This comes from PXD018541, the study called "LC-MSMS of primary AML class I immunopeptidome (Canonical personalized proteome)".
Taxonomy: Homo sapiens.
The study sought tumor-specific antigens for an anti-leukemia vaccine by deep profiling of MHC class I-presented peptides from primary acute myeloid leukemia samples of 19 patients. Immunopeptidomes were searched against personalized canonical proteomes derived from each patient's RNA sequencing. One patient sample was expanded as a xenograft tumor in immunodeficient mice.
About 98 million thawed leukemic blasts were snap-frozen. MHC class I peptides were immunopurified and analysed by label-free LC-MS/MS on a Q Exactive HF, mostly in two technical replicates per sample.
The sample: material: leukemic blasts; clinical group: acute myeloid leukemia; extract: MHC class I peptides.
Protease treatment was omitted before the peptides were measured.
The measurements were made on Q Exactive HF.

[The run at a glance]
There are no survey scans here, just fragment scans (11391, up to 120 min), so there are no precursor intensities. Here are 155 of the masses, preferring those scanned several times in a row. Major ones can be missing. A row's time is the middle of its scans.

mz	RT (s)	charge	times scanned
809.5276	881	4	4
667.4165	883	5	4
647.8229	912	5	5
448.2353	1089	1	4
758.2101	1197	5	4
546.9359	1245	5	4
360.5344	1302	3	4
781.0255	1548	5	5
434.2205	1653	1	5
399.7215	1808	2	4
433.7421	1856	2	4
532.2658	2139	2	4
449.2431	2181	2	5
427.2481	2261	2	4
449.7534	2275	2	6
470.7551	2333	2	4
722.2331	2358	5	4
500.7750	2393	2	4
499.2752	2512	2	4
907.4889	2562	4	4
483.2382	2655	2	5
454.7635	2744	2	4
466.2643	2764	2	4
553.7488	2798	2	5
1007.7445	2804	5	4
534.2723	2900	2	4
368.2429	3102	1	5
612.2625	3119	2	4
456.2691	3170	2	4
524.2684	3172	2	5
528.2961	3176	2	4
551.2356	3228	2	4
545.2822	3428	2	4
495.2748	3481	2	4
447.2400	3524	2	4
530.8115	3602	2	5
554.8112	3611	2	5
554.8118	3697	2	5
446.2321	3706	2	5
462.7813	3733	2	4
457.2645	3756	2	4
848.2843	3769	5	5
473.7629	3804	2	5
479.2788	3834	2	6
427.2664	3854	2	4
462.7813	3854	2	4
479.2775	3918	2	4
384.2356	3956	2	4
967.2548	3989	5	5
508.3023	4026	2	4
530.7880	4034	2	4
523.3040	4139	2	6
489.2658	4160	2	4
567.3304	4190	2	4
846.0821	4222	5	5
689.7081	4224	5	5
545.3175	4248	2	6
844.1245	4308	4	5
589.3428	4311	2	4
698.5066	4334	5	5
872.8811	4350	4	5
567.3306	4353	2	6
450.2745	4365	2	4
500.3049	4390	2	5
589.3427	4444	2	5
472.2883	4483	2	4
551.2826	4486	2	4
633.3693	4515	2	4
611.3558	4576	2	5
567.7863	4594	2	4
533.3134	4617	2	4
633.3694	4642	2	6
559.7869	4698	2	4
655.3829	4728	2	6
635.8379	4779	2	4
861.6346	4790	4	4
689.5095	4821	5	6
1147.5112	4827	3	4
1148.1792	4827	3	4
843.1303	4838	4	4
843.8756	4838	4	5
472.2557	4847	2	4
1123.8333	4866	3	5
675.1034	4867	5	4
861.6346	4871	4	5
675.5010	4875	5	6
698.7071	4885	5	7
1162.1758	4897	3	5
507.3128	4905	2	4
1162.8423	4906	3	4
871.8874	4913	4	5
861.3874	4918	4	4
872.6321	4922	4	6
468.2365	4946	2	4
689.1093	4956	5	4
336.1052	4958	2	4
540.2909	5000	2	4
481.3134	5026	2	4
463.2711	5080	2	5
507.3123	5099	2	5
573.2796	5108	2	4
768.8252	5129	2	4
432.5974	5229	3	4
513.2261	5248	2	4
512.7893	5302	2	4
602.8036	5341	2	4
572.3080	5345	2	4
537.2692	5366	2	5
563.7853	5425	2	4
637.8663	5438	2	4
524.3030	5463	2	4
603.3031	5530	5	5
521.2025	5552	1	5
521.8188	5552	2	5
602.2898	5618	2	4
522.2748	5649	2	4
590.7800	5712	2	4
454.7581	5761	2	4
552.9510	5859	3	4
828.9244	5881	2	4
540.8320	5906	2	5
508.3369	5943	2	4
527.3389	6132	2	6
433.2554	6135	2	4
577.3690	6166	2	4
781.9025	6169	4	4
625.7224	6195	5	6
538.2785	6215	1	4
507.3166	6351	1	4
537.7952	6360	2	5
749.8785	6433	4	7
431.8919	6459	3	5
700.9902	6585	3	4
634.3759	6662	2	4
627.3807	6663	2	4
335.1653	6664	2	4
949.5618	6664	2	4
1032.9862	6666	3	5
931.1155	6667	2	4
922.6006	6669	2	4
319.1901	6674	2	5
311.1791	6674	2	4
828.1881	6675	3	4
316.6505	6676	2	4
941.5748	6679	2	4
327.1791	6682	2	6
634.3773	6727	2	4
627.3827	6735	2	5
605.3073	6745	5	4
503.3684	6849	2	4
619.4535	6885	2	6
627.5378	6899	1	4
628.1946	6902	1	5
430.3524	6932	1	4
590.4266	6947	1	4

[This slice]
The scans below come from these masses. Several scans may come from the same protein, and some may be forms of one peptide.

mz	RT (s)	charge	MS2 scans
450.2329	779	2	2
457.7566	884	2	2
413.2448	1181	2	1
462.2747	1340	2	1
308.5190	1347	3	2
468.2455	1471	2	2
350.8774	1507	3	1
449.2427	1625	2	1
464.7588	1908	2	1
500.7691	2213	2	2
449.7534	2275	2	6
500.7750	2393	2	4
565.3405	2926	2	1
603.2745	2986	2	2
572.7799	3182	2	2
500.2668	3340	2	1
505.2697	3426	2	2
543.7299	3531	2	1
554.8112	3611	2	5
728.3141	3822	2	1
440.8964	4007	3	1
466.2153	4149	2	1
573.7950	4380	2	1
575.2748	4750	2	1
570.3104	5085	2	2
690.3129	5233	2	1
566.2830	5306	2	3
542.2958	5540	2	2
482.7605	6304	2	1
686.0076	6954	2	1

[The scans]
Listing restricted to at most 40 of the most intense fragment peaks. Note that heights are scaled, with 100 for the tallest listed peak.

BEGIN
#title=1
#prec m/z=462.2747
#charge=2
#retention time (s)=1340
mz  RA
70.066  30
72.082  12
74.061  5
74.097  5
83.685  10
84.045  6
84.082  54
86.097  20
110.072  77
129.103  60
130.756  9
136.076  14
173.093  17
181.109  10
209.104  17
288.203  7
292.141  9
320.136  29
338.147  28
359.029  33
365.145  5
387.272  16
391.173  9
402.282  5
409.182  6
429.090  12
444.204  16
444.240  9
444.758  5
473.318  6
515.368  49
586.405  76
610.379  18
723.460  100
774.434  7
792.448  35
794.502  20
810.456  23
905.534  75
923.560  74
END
Suggested sequence: EAHAKVRL [0.99]
Protein: DNA replication licensing factor MCM4 (MCM4, P33991)
Fragment ions:
y2 288.203
y3 387.272
y4 515.368
y5 586.405
y6 723.460
y7 794.502
b3 338.147
b4 409.182
b7 792.448
b3-H2O 320.136
b4-H2O 391.173
b7-H2O 774.434
a2 173.093
AH-CO internal 181.109
AH internal 209.104
V immonium 72.082
E-H2O immonium 84.045
K-NH3 immonium 84.082
L/I immonium 86.097
H immonium 110.072

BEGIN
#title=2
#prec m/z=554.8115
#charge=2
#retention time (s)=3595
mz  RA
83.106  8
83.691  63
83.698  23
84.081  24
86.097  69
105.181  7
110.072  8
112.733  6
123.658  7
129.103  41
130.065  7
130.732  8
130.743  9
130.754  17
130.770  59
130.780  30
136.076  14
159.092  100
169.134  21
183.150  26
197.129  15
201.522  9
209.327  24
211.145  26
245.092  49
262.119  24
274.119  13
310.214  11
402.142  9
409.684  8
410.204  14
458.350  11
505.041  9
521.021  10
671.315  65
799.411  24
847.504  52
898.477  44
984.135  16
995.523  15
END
Suggested sequence: LPVKPPAGSWG [0.99]
Protein: Serine protease 57 (PRSS57, Q6UWY2)
Fragment ions:
y2 262.119
y7 671.315
y8 799.411
y9 898.477
y10 995.523
b2 211.145
b3 310.214
b9 847.504
a2 183.150
PV-CO internal 169.134
PV internal 197.129
SW internal 274.119
PPAGS internal 410.204
K-NH3 immonium 84.081
L/I immonium 86.097
W immonium 159.092

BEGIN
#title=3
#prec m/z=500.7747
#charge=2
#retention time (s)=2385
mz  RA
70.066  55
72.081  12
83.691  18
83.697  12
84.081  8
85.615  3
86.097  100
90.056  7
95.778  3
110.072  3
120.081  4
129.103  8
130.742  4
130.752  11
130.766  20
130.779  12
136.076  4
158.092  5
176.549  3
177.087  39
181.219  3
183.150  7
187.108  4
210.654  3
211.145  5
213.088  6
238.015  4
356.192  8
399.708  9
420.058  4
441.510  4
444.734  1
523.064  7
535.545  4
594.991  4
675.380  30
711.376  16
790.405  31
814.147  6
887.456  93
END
Suggested sequence: IPDGRVSVSA [0.85]
Protein: Thioredoxin-interacting protein (TXNIP, Q9H3M7)
Fragment ions:
y1 90.056
y2 177.087
y7 675.380
y8 790.405
y9 887.456
b2 211.145
a2 183.150
VS internal 187.108
PD internal 213.088
P immonium 70.066
V immonium 72.081
L/I immonium 86.097

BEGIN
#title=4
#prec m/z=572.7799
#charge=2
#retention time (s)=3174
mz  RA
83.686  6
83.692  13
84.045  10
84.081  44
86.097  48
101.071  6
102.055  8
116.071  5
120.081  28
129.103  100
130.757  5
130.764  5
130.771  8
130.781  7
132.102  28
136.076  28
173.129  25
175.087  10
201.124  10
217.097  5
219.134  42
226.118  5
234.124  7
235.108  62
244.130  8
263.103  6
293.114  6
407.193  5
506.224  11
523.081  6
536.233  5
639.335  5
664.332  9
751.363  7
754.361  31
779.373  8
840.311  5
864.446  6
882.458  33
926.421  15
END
Suggested sequence: DFKDKYESL [0.99]
Protein: Deoxycytidine kinase (DCK, P27707)
Fragment ions:
y1 132.102
y2 219.134
y5 639.335
y6 754.361
y7 882.458
b2 263.103
b4 506.224
b7 926.421
y2-H2O 201.124
y7-H2O 864.446
b6-H2O 779.373
a2 235.108
KD internal 244.130
YE internal 293.114
DKY internal 407.193
DKYE internal 536.233
E-H2O immonium 84.045
K-NH3 immonium 84.081
L/I immonium 86.097
E immonium 102.055
F immonium 120.081
Y immonium 136.076

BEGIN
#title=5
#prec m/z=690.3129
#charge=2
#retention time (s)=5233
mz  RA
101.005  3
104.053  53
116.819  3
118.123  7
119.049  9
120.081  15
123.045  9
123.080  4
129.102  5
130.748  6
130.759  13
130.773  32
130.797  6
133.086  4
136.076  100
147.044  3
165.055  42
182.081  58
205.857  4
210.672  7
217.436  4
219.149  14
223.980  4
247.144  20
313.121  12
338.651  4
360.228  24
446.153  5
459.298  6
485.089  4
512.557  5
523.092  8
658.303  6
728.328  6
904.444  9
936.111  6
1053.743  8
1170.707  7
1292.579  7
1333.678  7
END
Suggested sequence: VFIVNSEDYMY [0.99]
Protein: Paired amphipathic helix protein Sin3b (SIN3B, O75182)
Fragment ions:
y1 182.081
y2 313.121
b2 247.144
b3 360.228
b4 459.298
b8 904.444
a2 219.149
NSED internal 446.153
M immonium 104.053
F immonium 120.081
Y immonium 136.076

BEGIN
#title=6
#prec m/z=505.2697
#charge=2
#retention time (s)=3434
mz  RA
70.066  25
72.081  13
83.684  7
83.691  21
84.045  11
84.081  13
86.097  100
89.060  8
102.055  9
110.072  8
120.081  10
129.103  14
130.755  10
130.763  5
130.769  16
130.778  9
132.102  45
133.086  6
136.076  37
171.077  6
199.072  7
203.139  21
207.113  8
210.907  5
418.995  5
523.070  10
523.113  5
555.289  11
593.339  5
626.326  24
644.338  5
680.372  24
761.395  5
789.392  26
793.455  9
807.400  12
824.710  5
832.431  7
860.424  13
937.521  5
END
Suggested sequence: ESISRAYAL [0.99]
Protein: Phosphatidylinositol 3,4,5-trisphosphate 5-phosphatase 1 (INPP5D, Q92835)
Fragment ions:
y1 132.102
y2 203.139
y5 593.339
y6 680.372
y7 793.455
b6 644.338
b7 807.400
b2-H2O 199.072
b5-H2O 555.289
b6-H2O 626.326
b7-H2O 789.392
b8-H2O 860.424
a1 102.055
E-H2O immonium 84.045
L/I immonium 86.097
Y immonium 136.076

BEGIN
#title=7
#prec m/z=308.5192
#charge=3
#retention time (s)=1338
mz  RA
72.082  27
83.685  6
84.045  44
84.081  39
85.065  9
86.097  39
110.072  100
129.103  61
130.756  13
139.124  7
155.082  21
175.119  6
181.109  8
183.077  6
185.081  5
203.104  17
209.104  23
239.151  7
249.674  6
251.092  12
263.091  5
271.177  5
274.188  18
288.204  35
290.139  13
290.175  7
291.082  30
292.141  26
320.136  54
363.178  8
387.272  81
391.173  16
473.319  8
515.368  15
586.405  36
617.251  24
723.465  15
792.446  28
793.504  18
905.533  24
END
Same neutral mass as scan 1, at another charge and at about the same time. Shared peaks include scan 1's b7, y2, y3, y4, y5 and y6.
Suggested sequence: EAHAKVRL [0.99]
Protein: DNA replication licensing factor MCM4 (MCM4, P33991)
Fragment ions:
y2 288.204
y3 387.272
y4 515.368
y5 586.405
y6 723.465
b7 792.446
y2-NH3 271.177
y4-NH3²⁺ 249.674
b2-H2O 183.077
b3-H2O 320.136
b4-H2O 391.173
AH-CO internal 181.109
AH internal 209.104
V immonium 72.082
E-H2O immonium 84.045
K-NH3 immonium 84.081
L/I immonium 86.097
H immonium 110.072

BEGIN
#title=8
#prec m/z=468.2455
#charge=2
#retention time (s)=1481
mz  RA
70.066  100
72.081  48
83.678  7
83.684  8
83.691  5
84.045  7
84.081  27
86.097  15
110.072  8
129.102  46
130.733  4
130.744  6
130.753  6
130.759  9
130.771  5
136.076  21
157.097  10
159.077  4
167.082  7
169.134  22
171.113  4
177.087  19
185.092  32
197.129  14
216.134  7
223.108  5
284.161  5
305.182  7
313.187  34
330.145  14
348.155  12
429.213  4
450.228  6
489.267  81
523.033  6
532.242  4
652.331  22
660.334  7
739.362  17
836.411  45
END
Suggested sequence: VPSYPSKSA [0.99]
Protein: Apoptosis-stimulating of p53 protein 2 (TP53BP2, Q13625)
Fragment ions:
y2 177.087
y3 305.182
y5 489.267
y6 652.331
y7 739.362
y8 836.411
b2 197.129
b3 284.161
y2-H2O 159.077
b4-H2O 429.213
a2 169.134
PS-CO internal 157.097
PS-H2O internal 167.082
PS internal 185.092
SK internal 216.134
PSK internal 313.187
PSY-H2O internal 330.145
PSY internal 348.155
PSYPS internal 532.242
PSYPSK internal 660.334
P immonium 70.066
V immonium 72.081
K-NH3 immonium 84.081
Y immonium 136.076

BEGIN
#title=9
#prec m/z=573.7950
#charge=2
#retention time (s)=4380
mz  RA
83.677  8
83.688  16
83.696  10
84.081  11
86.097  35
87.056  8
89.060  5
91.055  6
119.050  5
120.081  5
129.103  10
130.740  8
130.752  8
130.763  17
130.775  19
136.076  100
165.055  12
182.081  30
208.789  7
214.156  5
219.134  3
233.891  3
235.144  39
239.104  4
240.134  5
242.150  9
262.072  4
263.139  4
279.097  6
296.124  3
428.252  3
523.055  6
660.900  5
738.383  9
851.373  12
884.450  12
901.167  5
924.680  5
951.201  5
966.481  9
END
Suggested sequence: YVEKFALNY [0.99]
Protein: Symplekin (SYMPK, Q92797)
Fragment ions:
y1 182.081
y2 296.124
y7 884.450
b2 263.139
b6 738.383
y2-NH3 279.097
a2 235.144
K-NH3 immonium 84.081
L/I immonium 86.097
N immonium 87.056
F immonium 120.081
Y immonium 136.076

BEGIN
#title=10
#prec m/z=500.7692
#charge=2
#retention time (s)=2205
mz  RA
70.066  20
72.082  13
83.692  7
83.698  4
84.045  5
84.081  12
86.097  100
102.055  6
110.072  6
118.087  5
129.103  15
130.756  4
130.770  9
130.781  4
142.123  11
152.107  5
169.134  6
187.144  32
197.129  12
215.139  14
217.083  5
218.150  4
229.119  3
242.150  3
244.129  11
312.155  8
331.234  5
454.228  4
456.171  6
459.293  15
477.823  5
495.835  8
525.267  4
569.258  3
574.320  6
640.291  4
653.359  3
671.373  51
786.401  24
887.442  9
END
Suggested sequence: LTDPDGALAK [0.99]
Protein: Dynactin subunit 2 (DCTN2, Q13561)
Fragment ions:
y2 218.150
y3 331.234
y5 459.293
y6 574.320
y7 671.373
y8 786.401
y9 887.442
b2 215.139
y1-H2O 129.103
y7-H2O 653.359
b2-H2O 197.129
b3-H2O 312.155
a2 187.144
TD internal 217.083
GAL internal 242.150
PDGAL internal 454.228
PDGALA internal 525.267
P immonium 70.066
K-NH3 immonium 84.081
L/I immonium 86.097

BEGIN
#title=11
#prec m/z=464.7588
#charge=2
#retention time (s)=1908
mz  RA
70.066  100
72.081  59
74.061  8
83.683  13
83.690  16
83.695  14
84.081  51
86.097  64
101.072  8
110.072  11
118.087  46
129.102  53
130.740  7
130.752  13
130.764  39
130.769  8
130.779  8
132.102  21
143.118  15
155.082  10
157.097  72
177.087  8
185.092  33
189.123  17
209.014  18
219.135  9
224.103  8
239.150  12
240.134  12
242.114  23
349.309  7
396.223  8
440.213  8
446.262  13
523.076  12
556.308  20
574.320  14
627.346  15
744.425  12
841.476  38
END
Suggested sequence: SPGLQKEAV [0.99]
Protein: MAP7 domain-containing protein 1 (MAP7D1, Q3KQU3)
Fragment ions:
y1 118.087
y2 189.123
y4 446.262
y5 574.320
y7 744.425
y8 841.476
b2 185.092
b3 242.114
y5-H2O 556.308
b3-H2O 224.103
a2 157.097
PG internal 155.082
PGLQ internal 396.223
P immonium 70.066
V immonium 72.081
K-NH3 immonium 84.081
L/I immonium 86.097
Q immonium 101.072

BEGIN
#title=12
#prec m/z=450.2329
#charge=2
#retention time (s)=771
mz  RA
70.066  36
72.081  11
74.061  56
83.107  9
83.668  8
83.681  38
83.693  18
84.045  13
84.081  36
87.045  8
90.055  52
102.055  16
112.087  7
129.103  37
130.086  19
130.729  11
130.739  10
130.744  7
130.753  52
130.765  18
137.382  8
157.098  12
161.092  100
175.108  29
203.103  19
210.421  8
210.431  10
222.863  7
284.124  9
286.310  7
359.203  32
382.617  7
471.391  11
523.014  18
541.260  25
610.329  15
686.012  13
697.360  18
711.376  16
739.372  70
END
Suggested sequence: TTRPPGEAA [0.99]
Protein: Serine protease 57 (PRSS57, Q6UWY2)
Fragment ions:
y1 90.055
y2 161.092
y6 541.260
y7 697.360
b2 203.103
b3 359.203
b6 610.329
b7 739.372
a1 74.061
a2 175.108
a7 711.376
PGE internal 284.124
P immonium 70.066
E-H2O immonium 84.045
E immonium 102.055
R-NH3 immonium 112.087

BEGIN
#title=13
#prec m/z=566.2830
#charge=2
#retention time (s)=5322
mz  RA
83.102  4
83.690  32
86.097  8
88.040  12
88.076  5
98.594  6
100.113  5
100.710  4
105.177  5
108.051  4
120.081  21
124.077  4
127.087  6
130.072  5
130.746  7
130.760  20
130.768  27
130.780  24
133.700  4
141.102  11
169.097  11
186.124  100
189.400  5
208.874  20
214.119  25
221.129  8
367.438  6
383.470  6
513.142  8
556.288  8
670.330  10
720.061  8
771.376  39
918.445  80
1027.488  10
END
Suggested sequence: NVFTNAFRY [0.99]
Protein: Myeloperoxidase (MPO, P05164)
Fragment ions:
y4 556.288
y5 670.330
y6 771.376
y7 918.445
b2 214.119
a2 186.124
F immonium 120.081

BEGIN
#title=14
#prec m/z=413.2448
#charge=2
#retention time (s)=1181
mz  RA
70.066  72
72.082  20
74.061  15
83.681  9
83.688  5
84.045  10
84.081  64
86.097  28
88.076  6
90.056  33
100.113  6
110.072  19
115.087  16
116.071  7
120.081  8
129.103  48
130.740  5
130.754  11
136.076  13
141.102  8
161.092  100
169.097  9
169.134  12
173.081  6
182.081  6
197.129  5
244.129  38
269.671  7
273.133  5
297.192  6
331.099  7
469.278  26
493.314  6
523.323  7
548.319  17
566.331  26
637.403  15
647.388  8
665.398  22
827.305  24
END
Suggested sequence: APKATPVAA [0.99]
Protein: Microtubule-associated protein 1S (MAP1S, Q66K74)
Fragment ions:
y1 90.056
y2 161.092
b2 169.097
b3 297.192
b5 469.278
b6 566.331
b7 665.398
b6-H2O 548.319
b7-H2O 647.388
a2 141.102
a7 637.403
PV-CO internal 169.134
PV internal 197.129
P immonium 70.066
V immonium 72.082
T immonium 74.061
K-NH3 immonium 84.081

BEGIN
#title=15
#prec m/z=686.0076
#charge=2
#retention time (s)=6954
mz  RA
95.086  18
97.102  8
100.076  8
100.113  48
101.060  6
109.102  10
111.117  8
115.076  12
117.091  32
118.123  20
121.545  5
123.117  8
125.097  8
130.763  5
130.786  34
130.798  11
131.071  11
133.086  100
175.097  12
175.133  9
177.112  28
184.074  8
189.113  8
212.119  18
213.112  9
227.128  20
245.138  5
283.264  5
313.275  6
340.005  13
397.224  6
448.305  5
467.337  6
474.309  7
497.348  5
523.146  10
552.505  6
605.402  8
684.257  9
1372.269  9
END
Suggested sequence: unassigned

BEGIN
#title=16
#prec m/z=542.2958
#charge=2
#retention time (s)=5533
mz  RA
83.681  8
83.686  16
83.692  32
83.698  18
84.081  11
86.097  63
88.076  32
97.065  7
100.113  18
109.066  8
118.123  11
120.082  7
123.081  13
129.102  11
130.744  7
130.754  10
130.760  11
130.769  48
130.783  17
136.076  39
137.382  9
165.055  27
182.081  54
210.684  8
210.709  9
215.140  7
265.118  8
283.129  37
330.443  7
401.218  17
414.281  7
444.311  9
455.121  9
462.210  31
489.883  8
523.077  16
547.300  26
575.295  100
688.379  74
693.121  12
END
Suggested sequence: (pyro)-QVHNLLLTY [0.99]
Protein: ADP-ribosylation factor-like protein 6-interacting protein 1 (ARL6IP1, Q15041)
Fragment ions:
y1 182.081
y2 283.129
b4 462.210
b5 575.295
b6 688.379
y2-H2O 265.118
a5 547.300
LT internal 215.140
L/I immonium 86.097
Y immonium 136.076

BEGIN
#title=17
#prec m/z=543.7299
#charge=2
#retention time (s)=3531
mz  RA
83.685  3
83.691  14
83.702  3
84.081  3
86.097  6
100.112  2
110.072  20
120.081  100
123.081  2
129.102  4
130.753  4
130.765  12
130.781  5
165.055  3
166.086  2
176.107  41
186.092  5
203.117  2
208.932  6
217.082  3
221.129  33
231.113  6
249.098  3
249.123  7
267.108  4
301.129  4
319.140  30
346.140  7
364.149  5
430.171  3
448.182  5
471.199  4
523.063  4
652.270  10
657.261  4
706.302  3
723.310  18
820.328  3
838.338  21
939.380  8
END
Suggested sequence: FTDAGFEHY [0.99]
Protein: Dual specificity protein phosphatase CDC14A (CDC14A, Q9UNH5)
Fragment ions:
y2 319.140
y3 448.182
y5 652.270
y6 723.310
y7 838.338
y8 939.380
b2 249.123
b3 364.149
y2-H2O 301.129
y3-H2O 430.171
y7-H2O 820.328
b2-H2O 231.113
b3-H2O 346.140
a2 221.129
TD internal 217.082
EH-H2O internal 249.098
EH internal 267.108
GFEH internal 471.199
H immonium 110.072
F immonium 120.081

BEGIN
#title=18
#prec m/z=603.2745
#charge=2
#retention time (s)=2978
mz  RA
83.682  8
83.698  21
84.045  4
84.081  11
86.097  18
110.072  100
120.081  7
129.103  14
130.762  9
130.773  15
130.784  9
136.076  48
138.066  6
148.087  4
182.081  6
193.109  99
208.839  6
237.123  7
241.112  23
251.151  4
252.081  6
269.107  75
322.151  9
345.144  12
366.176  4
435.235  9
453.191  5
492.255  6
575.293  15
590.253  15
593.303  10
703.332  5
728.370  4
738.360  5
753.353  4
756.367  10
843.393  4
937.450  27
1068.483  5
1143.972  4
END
Suggested sequence: HMPSHLGTYY [0.99]
Protein: Transcriptional regulator ERG (ERG, P11308)
Fragment ions:
y1 182.081
y2 345.144
y6 753.353
y8 937.450
y9 1068.483
b2 269.107
b4 453.191
b5 590.253
b6 703.332
b8-H2O 843.393
a2 241.112
HL internal 251.151
PSH internal 322.151
PSHL internal 435.235
PSHLG internal 492.255
PSHLGT internal 593.303
L/I immonium 86.097
H immonium 110.072
Y immonium 136.076

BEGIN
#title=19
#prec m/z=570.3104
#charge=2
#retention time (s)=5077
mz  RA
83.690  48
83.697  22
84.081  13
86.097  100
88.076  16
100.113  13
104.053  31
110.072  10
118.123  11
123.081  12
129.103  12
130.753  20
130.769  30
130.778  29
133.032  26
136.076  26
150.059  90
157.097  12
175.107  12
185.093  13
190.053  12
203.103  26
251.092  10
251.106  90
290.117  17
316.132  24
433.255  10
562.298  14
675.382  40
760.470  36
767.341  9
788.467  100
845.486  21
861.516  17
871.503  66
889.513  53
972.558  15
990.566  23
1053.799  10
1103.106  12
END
Suggested sequence: YLRELLTTM [0.99]
Protein: Myosin regulatory light chain 12A (MYL12A, P19105) (or a close relative)
Fragment ions:
y1 150.059
y2 251.106
b3 433.255
b4 562.298
b5 675.382
b6 788.467
b7 889.513
b8 990.566
b7-H2O 871.503
b8-H2O 972.558
a6 760.470
a7 861.516
TT-CO internal 175.107
TT-H2O internal 185.093
TT internal 203.103
L/I immonium 86.097
M immonium 104.053
Y immonium 136.076

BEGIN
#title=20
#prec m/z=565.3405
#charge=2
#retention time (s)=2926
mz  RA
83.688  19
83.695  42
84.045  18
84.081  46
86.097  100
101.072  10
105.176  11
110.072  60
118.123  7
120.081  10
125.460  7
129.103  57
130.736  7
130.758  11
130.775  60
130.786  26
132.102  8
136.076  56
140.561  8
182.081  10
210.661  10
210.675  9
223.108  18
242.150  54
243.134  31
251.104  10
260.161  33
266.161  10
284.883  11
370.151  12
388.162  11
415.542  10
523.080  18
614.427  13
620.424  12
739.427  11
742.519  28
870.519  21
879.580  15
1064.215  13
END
Suggested sequence: YSHKKILQL [0.99]
Protein: Phosphatidylinositol 3,4,5-trisphosphate 5-phosphatase 1 (INPP5D, Q92835)
Fragment ions:
y1 132.102
y2 260.161
y5 614.427
y6 742.519
y7 879.580
b2 251.104
b3 388.162
b7 870.519
y2-H2O 242.150
y2-NH3 243.134
b3-H2O 370.151
b6-H2O 739.427
a2 223.108
HK internal 266.161
Q-NH3 immonium 84.045
K-NH3 immonium 84.081
L/I immonium 86.097
Q immonium 101.072
H immonium 110.072
Y immonium 136.076

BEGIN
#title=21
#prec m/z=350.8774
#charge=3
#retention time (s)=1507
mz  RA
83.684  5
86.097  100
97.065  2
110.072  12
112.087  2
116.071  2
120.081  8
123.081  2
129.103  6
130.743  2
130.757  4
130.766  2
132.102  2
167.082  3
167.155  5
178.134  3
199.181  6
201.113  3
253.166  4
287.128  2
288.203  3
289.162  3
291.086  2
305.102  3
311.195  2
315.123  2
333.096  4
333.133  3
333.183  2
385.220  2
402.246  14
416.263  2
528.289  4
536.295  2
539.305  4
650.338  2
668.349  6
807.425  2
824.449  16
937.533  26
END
Suggested sequence: LLREHNRL [0.99]
Protein: Myeloperoxidase (MPO, P05164)
Fragment ions:
y1 132.102
y2 288.203
y3 402.246
y4 539.305
y5 668.349
y6 824.449
y7 937.533
y3-NH3 385.220
y5-H2O 650.338
y6-NH3 807.425
a2 199.181
LREH internal 536.295
L/I immonium 86.097
H immonium 110.072
R-NH3 immonium 112.087

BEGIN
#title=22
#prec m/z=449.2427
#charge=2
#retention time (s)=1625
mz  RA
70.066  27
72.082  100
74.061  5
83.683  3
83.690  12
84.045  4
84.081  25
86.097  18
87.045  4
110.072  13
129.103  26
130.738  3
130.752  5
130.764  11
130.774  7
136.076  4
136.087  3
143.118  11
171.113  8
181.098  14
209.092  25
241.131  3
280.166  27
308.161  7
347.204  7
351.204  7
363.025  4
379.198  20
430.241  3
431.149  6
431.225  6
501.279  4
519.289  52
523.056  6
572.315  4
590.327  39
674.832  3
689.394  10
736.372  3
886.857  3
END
Suggested sequence: (pyro)-QPVAATRTA [0.99]
Protein: Myeloperoxidase (MPO, P05164)
Fragment ions:
y3 347.204
y5 519.289
y6 590.327
y7 689.394
b2 209.092
b3 308.161
b4 379.198
y4-H2O 430.241
y4-NH3 431.225
y5-H2O 501.279
y6-H2O 572.315
a1 84.045
a2 181.098
a3 280.166
a4 351.204
VA-CO internal 143.118
VA internal 171.113
P immonium 70.066
V immonium 72.082
T immonium 74.061

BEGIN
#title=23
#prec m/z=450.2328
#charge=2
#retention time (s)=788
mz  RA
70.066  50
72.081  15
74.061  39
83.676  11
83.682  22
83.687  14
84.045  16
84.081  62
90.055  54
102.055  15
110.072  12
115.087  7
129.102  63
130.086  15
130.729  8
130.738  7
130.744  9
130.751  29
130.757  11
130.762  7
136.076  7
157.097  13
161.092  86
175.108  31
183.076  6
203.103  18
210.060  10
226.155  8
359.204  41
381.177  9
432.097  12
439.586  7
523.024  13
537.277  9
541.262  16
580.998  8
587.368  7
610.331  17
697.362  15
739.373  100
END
The same precursor as scan 12 and at about the same time. The peaks in common include scan 12's b2, b3, b6, b7, y1, y2, y6 and y7.
Suggested sequence: TTRPPGEAA [0.99]
Protein: Serine protease 57 (PRSS57, Q6UWY2)
Fragment ions:
y1 90.055
y2 161.092
y6 541.262
y7 697.362
b2 203.103
b3 359.204
b6 610.331
b7 739.373
a1 74.061
a2 175.108
PPGE internal 381.177
P immonium 70.066
E-H2O immonium 84.045
E immonium 102.055

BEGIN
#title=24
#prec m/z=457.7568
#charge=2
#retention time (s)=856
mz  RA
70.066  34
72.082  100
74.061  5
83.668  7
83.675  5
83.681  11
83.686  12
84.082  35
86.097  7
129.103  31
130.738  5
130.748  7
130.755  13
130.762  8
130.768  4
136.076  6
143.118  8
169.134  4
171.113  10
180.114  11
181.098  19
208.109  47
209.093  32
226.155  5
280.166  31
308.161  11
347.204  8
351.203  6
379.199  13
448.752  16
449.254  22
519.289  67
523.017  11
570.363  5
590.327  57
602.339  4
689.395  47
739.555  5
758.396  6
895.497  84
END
Relative to scan 22, this peptide measures about 17.03 Da heavier. The peaks in common include that scan's y3, y5, y6 and y7.
Suggested sequence: QPVAATRTA [0.99]
Protein: Myeloperoxidase (MPO, P05164)
Fragment ions:
y3 347.204
y5 519.289
y6 590.327
y7 689.395
b2-H2O 208.109
b2-NH3 209.093
b3-NH3 308.161
b4-NH3 379.199
b5-H2O 449.254
prec-H2O²⁺ 448.752
VA-CO internal 143.118
VA internal 171.113
P immonium 70.066
V immonium 72.082
T immonium 74.061

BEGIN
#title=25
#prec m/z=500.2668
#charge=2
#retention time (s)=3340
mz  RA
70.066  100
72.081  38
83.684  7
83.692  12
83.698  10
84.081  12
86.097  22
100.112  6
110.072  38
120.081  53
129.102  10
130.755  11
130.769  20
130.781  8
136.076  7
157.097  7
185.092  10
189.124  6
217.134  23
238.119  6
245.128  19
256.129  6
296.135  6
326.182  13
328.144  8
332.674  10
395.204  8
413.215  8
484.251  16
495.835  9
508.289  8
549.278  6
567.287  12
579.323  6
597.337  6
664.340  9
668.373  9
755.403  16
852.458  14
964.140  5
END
Suggested sequence: FPSAIASHVA [0.99]
Protein: Membrane protein MLC1 (MLC1, Q15049)
Fragment ions:
y2 189.124
y3 326.182
y4 413.215
y5 484.251
y6 597.337
y7 668.373
y8 755.403
y9 852.458
b2 245.128
y4-H2O 395.204
y6-H2O 579.323
a2 217.134
PS-CO internal 157.097
PS internal 185.092
PSA-H2O internal 238.119
PSA internal 256.129
ASH internal 296.135
P immonium 70.066
V immonium 72.081
L/I immonium 86.097
H immonium 110.072
F immonium 120.081

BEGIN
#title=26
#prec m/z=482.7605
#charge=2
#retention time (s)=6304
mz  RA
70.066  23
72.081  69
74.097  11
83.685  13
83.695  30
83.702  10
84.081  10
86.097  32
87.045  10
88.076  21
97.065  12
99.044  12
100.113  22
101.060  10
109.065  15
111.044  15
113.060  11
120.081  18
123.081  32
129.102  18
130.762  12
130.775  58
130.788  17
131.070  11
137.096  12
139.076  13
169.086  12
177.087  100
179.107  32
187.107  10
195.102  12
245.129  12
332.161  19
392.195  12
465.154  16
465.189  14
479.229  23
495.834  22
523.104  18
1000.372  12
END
Suggested sequence: SPFFPLVSA [0.90]
Protein: Testis-expressed protein 10 (TEX10, Q9NXF1)
Fragment ions:
y2 177.087
b3 332.161
b4 479.229
PFF internal 392.195
P immonium 70.066
V immonium 72.081
L/I immonium 86.097
F immonium 120.081

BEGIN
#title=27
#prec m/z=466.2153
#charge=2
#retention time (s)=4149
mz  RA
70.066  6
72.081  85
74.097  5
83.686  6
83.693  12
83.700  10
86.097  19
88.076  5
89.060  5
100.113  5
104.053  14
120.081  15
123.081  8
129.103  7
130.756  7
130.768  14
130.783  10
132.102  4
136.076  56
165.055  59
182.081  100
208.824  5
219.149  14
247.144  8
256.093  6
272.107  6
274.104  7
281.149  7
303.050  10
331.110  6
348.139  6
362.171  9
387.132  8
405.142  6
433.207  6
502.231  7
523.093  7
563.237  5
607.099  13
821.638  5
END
Suggested sequence: FVDASMVY [0.99]
Protein: Myeloperoxidase (MPO, P05164) (or a close relative)
Fragment ions:
y1 182.081
y2 281.149
b2 247.144
b3 362.171
b4 433.207
b5-H2O 502.231
a2 219.149
DAS-H2O internal 256.093
DAS internal 274.104
DASM internal 405.142
V immonium 72.081
M immonium 104.053
F immonium 120.081
Y immonium 136.076

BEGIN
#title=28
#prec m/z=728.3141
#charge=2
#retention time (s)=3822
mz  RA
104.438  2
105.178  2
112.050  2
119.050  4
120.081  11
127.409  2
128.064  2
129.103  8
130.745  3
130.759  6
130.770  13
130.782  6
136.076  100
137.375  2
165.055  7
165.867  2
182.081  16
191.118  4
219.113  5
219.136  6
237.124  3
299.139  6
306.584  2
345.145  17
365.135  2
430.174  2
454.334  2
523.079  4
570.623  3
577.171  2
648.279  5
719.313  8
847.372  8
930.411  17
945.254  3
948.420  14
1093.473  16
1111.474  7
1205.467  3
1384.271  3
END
Suggested sequence: AFYEHAQTYYY [0.99]
Protein: Trafficking protein particle complex subunit 11 (TRAPPC11, Q7Z392)
Fragment ions:
y1 182.081
y2 345.145
b2 219.113
b5 648.279
b6 719.313
b7 847.372
b8 948.420
b9 1111.474
b8-H2O 930.411
b9-H2O 1093.473
a2 191.118
YEH internal 430.174
F immonium 120.081
Y immonium 136.076

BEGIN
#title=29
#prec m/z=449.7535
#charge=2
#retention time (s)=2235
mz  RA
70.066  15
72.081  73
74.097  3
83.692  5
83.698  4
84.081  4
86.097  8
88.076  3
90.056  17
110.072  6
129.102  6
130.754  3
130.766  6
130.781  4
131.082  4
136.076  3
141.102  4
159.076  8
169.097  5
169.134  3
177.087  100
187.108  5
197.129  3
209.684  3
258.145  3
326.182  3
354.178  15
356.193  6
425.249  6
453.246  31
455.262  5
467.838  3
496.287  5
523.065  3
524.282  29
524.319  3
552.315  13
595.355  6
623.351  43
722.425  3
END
Suggested sequence: VPAGGAVAVSA [0.98]
Protein: Large ribosomal subunit protein P2 (RPLP2, P05387)
Fragment ions:
y1 90.056
y2 177.087
b2 197.129
b6 453.246
b7 552.315
b8 623.351
b9 722.425
y2-H2O 159.076
y3-H2O 258.145
a2 169.134
a6 425.249
a7 524.319
a8 595.355
PA-CO internal 141.102
PA internal 169.097
VS internal 187.108
PAGGA internal 354.178
P immonium 70.066
V immonium 72.081

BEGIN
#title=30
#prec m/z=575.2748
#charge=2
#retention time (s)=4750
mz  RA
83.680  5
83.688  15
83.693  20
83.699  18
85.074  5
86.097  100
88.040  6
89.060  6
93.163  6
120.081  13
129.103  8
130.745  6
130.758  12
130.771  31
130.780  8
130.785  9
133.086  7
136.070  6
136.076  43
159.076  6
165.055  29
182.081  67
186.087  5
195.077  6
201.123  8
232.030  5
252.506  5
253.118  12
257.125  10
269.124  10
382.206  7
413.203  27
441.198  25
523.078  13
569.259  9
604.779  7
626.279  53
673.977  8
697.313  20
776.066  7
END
Suggested sequence: (pyro)-QTDIQGALSAY [0.99]
Protein: RNA polymerase-associated protein CTR9 homolog (CTR9, Q6PD62)
Fragment ions:
y1 182.081
y2 253.118
b4 441.198
b5 569.259
b6 626.279
b7 697.313
b2-H2O 195.077
a4 413.203
SA internal 159.076
QG internal 186.087
LS internal 201.123
QGA internal 257.125
L/I immonium 86.097
D immonium 88.040
Y immonium 136.076

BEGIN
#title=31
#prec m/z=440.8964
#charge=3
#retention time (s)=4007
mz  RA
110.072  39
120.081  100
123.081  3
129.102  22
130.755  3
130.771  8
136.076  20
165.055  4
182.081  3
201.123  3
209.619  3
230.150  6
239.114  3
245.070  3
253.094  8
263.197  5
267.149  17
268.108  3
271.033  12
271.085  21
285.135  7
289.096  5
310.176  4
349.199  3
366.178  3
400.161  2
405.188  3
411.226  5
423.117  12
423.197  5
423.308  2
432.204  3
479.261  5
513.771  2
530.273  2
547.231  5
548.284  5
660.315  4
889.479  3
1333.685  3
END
Suggested sequence: FFHDILHTKY [0.99]
Protein: Piezo-type mechanosensitive ion channel component 1 (PIEZO1, Q92508)
Fragment ions:
y1 182.081
y2 310.176
y3 411.226
y4 548.284
y7 889.479
y8²⁺ 513.771
b3 432.204
b4 547.231
b5 660.315
y4-H2O 530.273
a2 267.149
TK internal 230.150
HT internal 239.114
HD internal 253.094
FH internal 285.135
HDI internal 366.178
FHD internal 400.161
HDIL internal 479.261
H immonium 110.072
F immonium 120.081
Y immonium 136.076

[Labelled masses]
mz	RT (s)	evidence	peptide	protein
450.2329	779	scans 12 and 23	TTRPPGEAA	PRSS57
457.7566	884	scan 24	QPVAATRTA	MPO
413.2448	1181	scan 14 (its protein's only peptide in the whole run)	APKATPVAA	MAP1S (rests on one peptide)
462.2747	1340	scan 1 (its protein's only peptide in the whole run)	EAHAKVRL	MCM4 (rests on one peptide)
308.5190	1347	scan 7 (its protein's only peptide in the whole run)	EAHAKVRL	MCM4 (rests on one peptide)
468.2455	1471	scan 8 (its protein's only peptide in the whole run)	VPSYPSKSA	TP53BP2 (rests on one peptide)
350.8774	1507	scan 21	LLREHNRL	MPO
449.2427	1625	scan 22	(pyro)-QPVAATRTA	MPO
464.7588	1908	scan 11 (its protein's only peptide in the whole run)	SPGLQKEAV	MAP7D1 (rests on one peptide)
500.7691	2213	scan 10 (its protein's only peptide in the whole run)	LTDPDGALAK	DCTN2 (rests on one peptide)
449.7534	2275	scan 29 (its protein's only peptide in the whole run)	VPAGGAVAVSA	RPLP2 (rests on one peptide)
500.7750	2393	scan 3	IPDGRVSVSA	TXNIP
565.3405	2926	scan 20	YSHKKILQL	INPP5D
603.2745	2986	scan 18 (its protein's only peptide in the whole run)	HMPSHLGTYY	ERG (rests on one peptide)
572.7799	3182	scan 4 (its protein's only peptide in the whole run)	DFKDKYESL	DCK (rests on one peptide)
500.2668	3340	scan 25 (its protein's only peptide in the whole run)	FPSAIASHVA	MLC1 (rests on one peptide)
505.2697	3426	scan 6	ESISRAYAL	INPP5D
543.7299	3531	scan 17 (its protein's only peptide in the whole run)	FTDAGFEHY	CDC14A (rests on one peptide)
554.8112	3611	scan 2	LPVKPPAGSWG	PRSS57
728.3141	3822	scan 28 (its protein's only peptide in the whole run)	AFYEHAQTYYY	TRAPPC11 (rests on one peptide)
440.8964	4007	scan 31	FFHDILHTKY	PIEZO1
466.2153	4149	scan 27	FVDASMVY	MPO (or a close relative)
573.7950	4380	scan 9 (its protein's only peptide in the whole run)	YVEKFALNY	SYMPK (rests on one peptide)
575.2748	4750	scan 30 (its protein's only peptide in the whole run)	(pyro)-QTDIQGALSAY	CTR9 (rests on one peptide)
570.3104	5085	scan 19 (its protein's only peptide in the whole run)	YLRELLTTM	MYL12A (or a close relative) (rests on one peptide)
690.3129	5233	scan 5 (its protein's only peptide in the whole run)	VFIVNSEDYMY	SIN3B (rests on one peptide)
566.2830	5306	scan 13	NVFTNAFRY	MPO
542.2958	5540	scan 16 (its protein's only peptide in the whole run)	(pyro)-QVHNLLLTY	ARL6IP1 (rests on one peptide)
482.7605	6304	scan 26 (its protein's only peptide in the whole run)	SPFFPLVSA	TEX10 (rests on one peptide)
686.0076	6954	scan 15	no label	-

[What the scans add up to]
- Scans 2, 12 and 23: 2 peptides of Serine protease 57 (PRSS57, Q6UWY2). These scans cover residues 21-31 and 275-283 of its 283 residues.
- Scans 6 and 20: 2 peptides of Phosphatidylinositol 3,4,5-trisphosphate 5-phosphatase 1 (INPP5D, Q92835). These scans cover residues 34-42 and 339-347 of its 1189 residues.
- Scans 13, 21, 22, 24 and 27: 4 peptides of Myeloperoxidase (MPO, P05164). These scans cover residues 104-112, 336-343, 419-426 and 492-500 of its 745 residues. 1 of the peptides could also come from a close relative.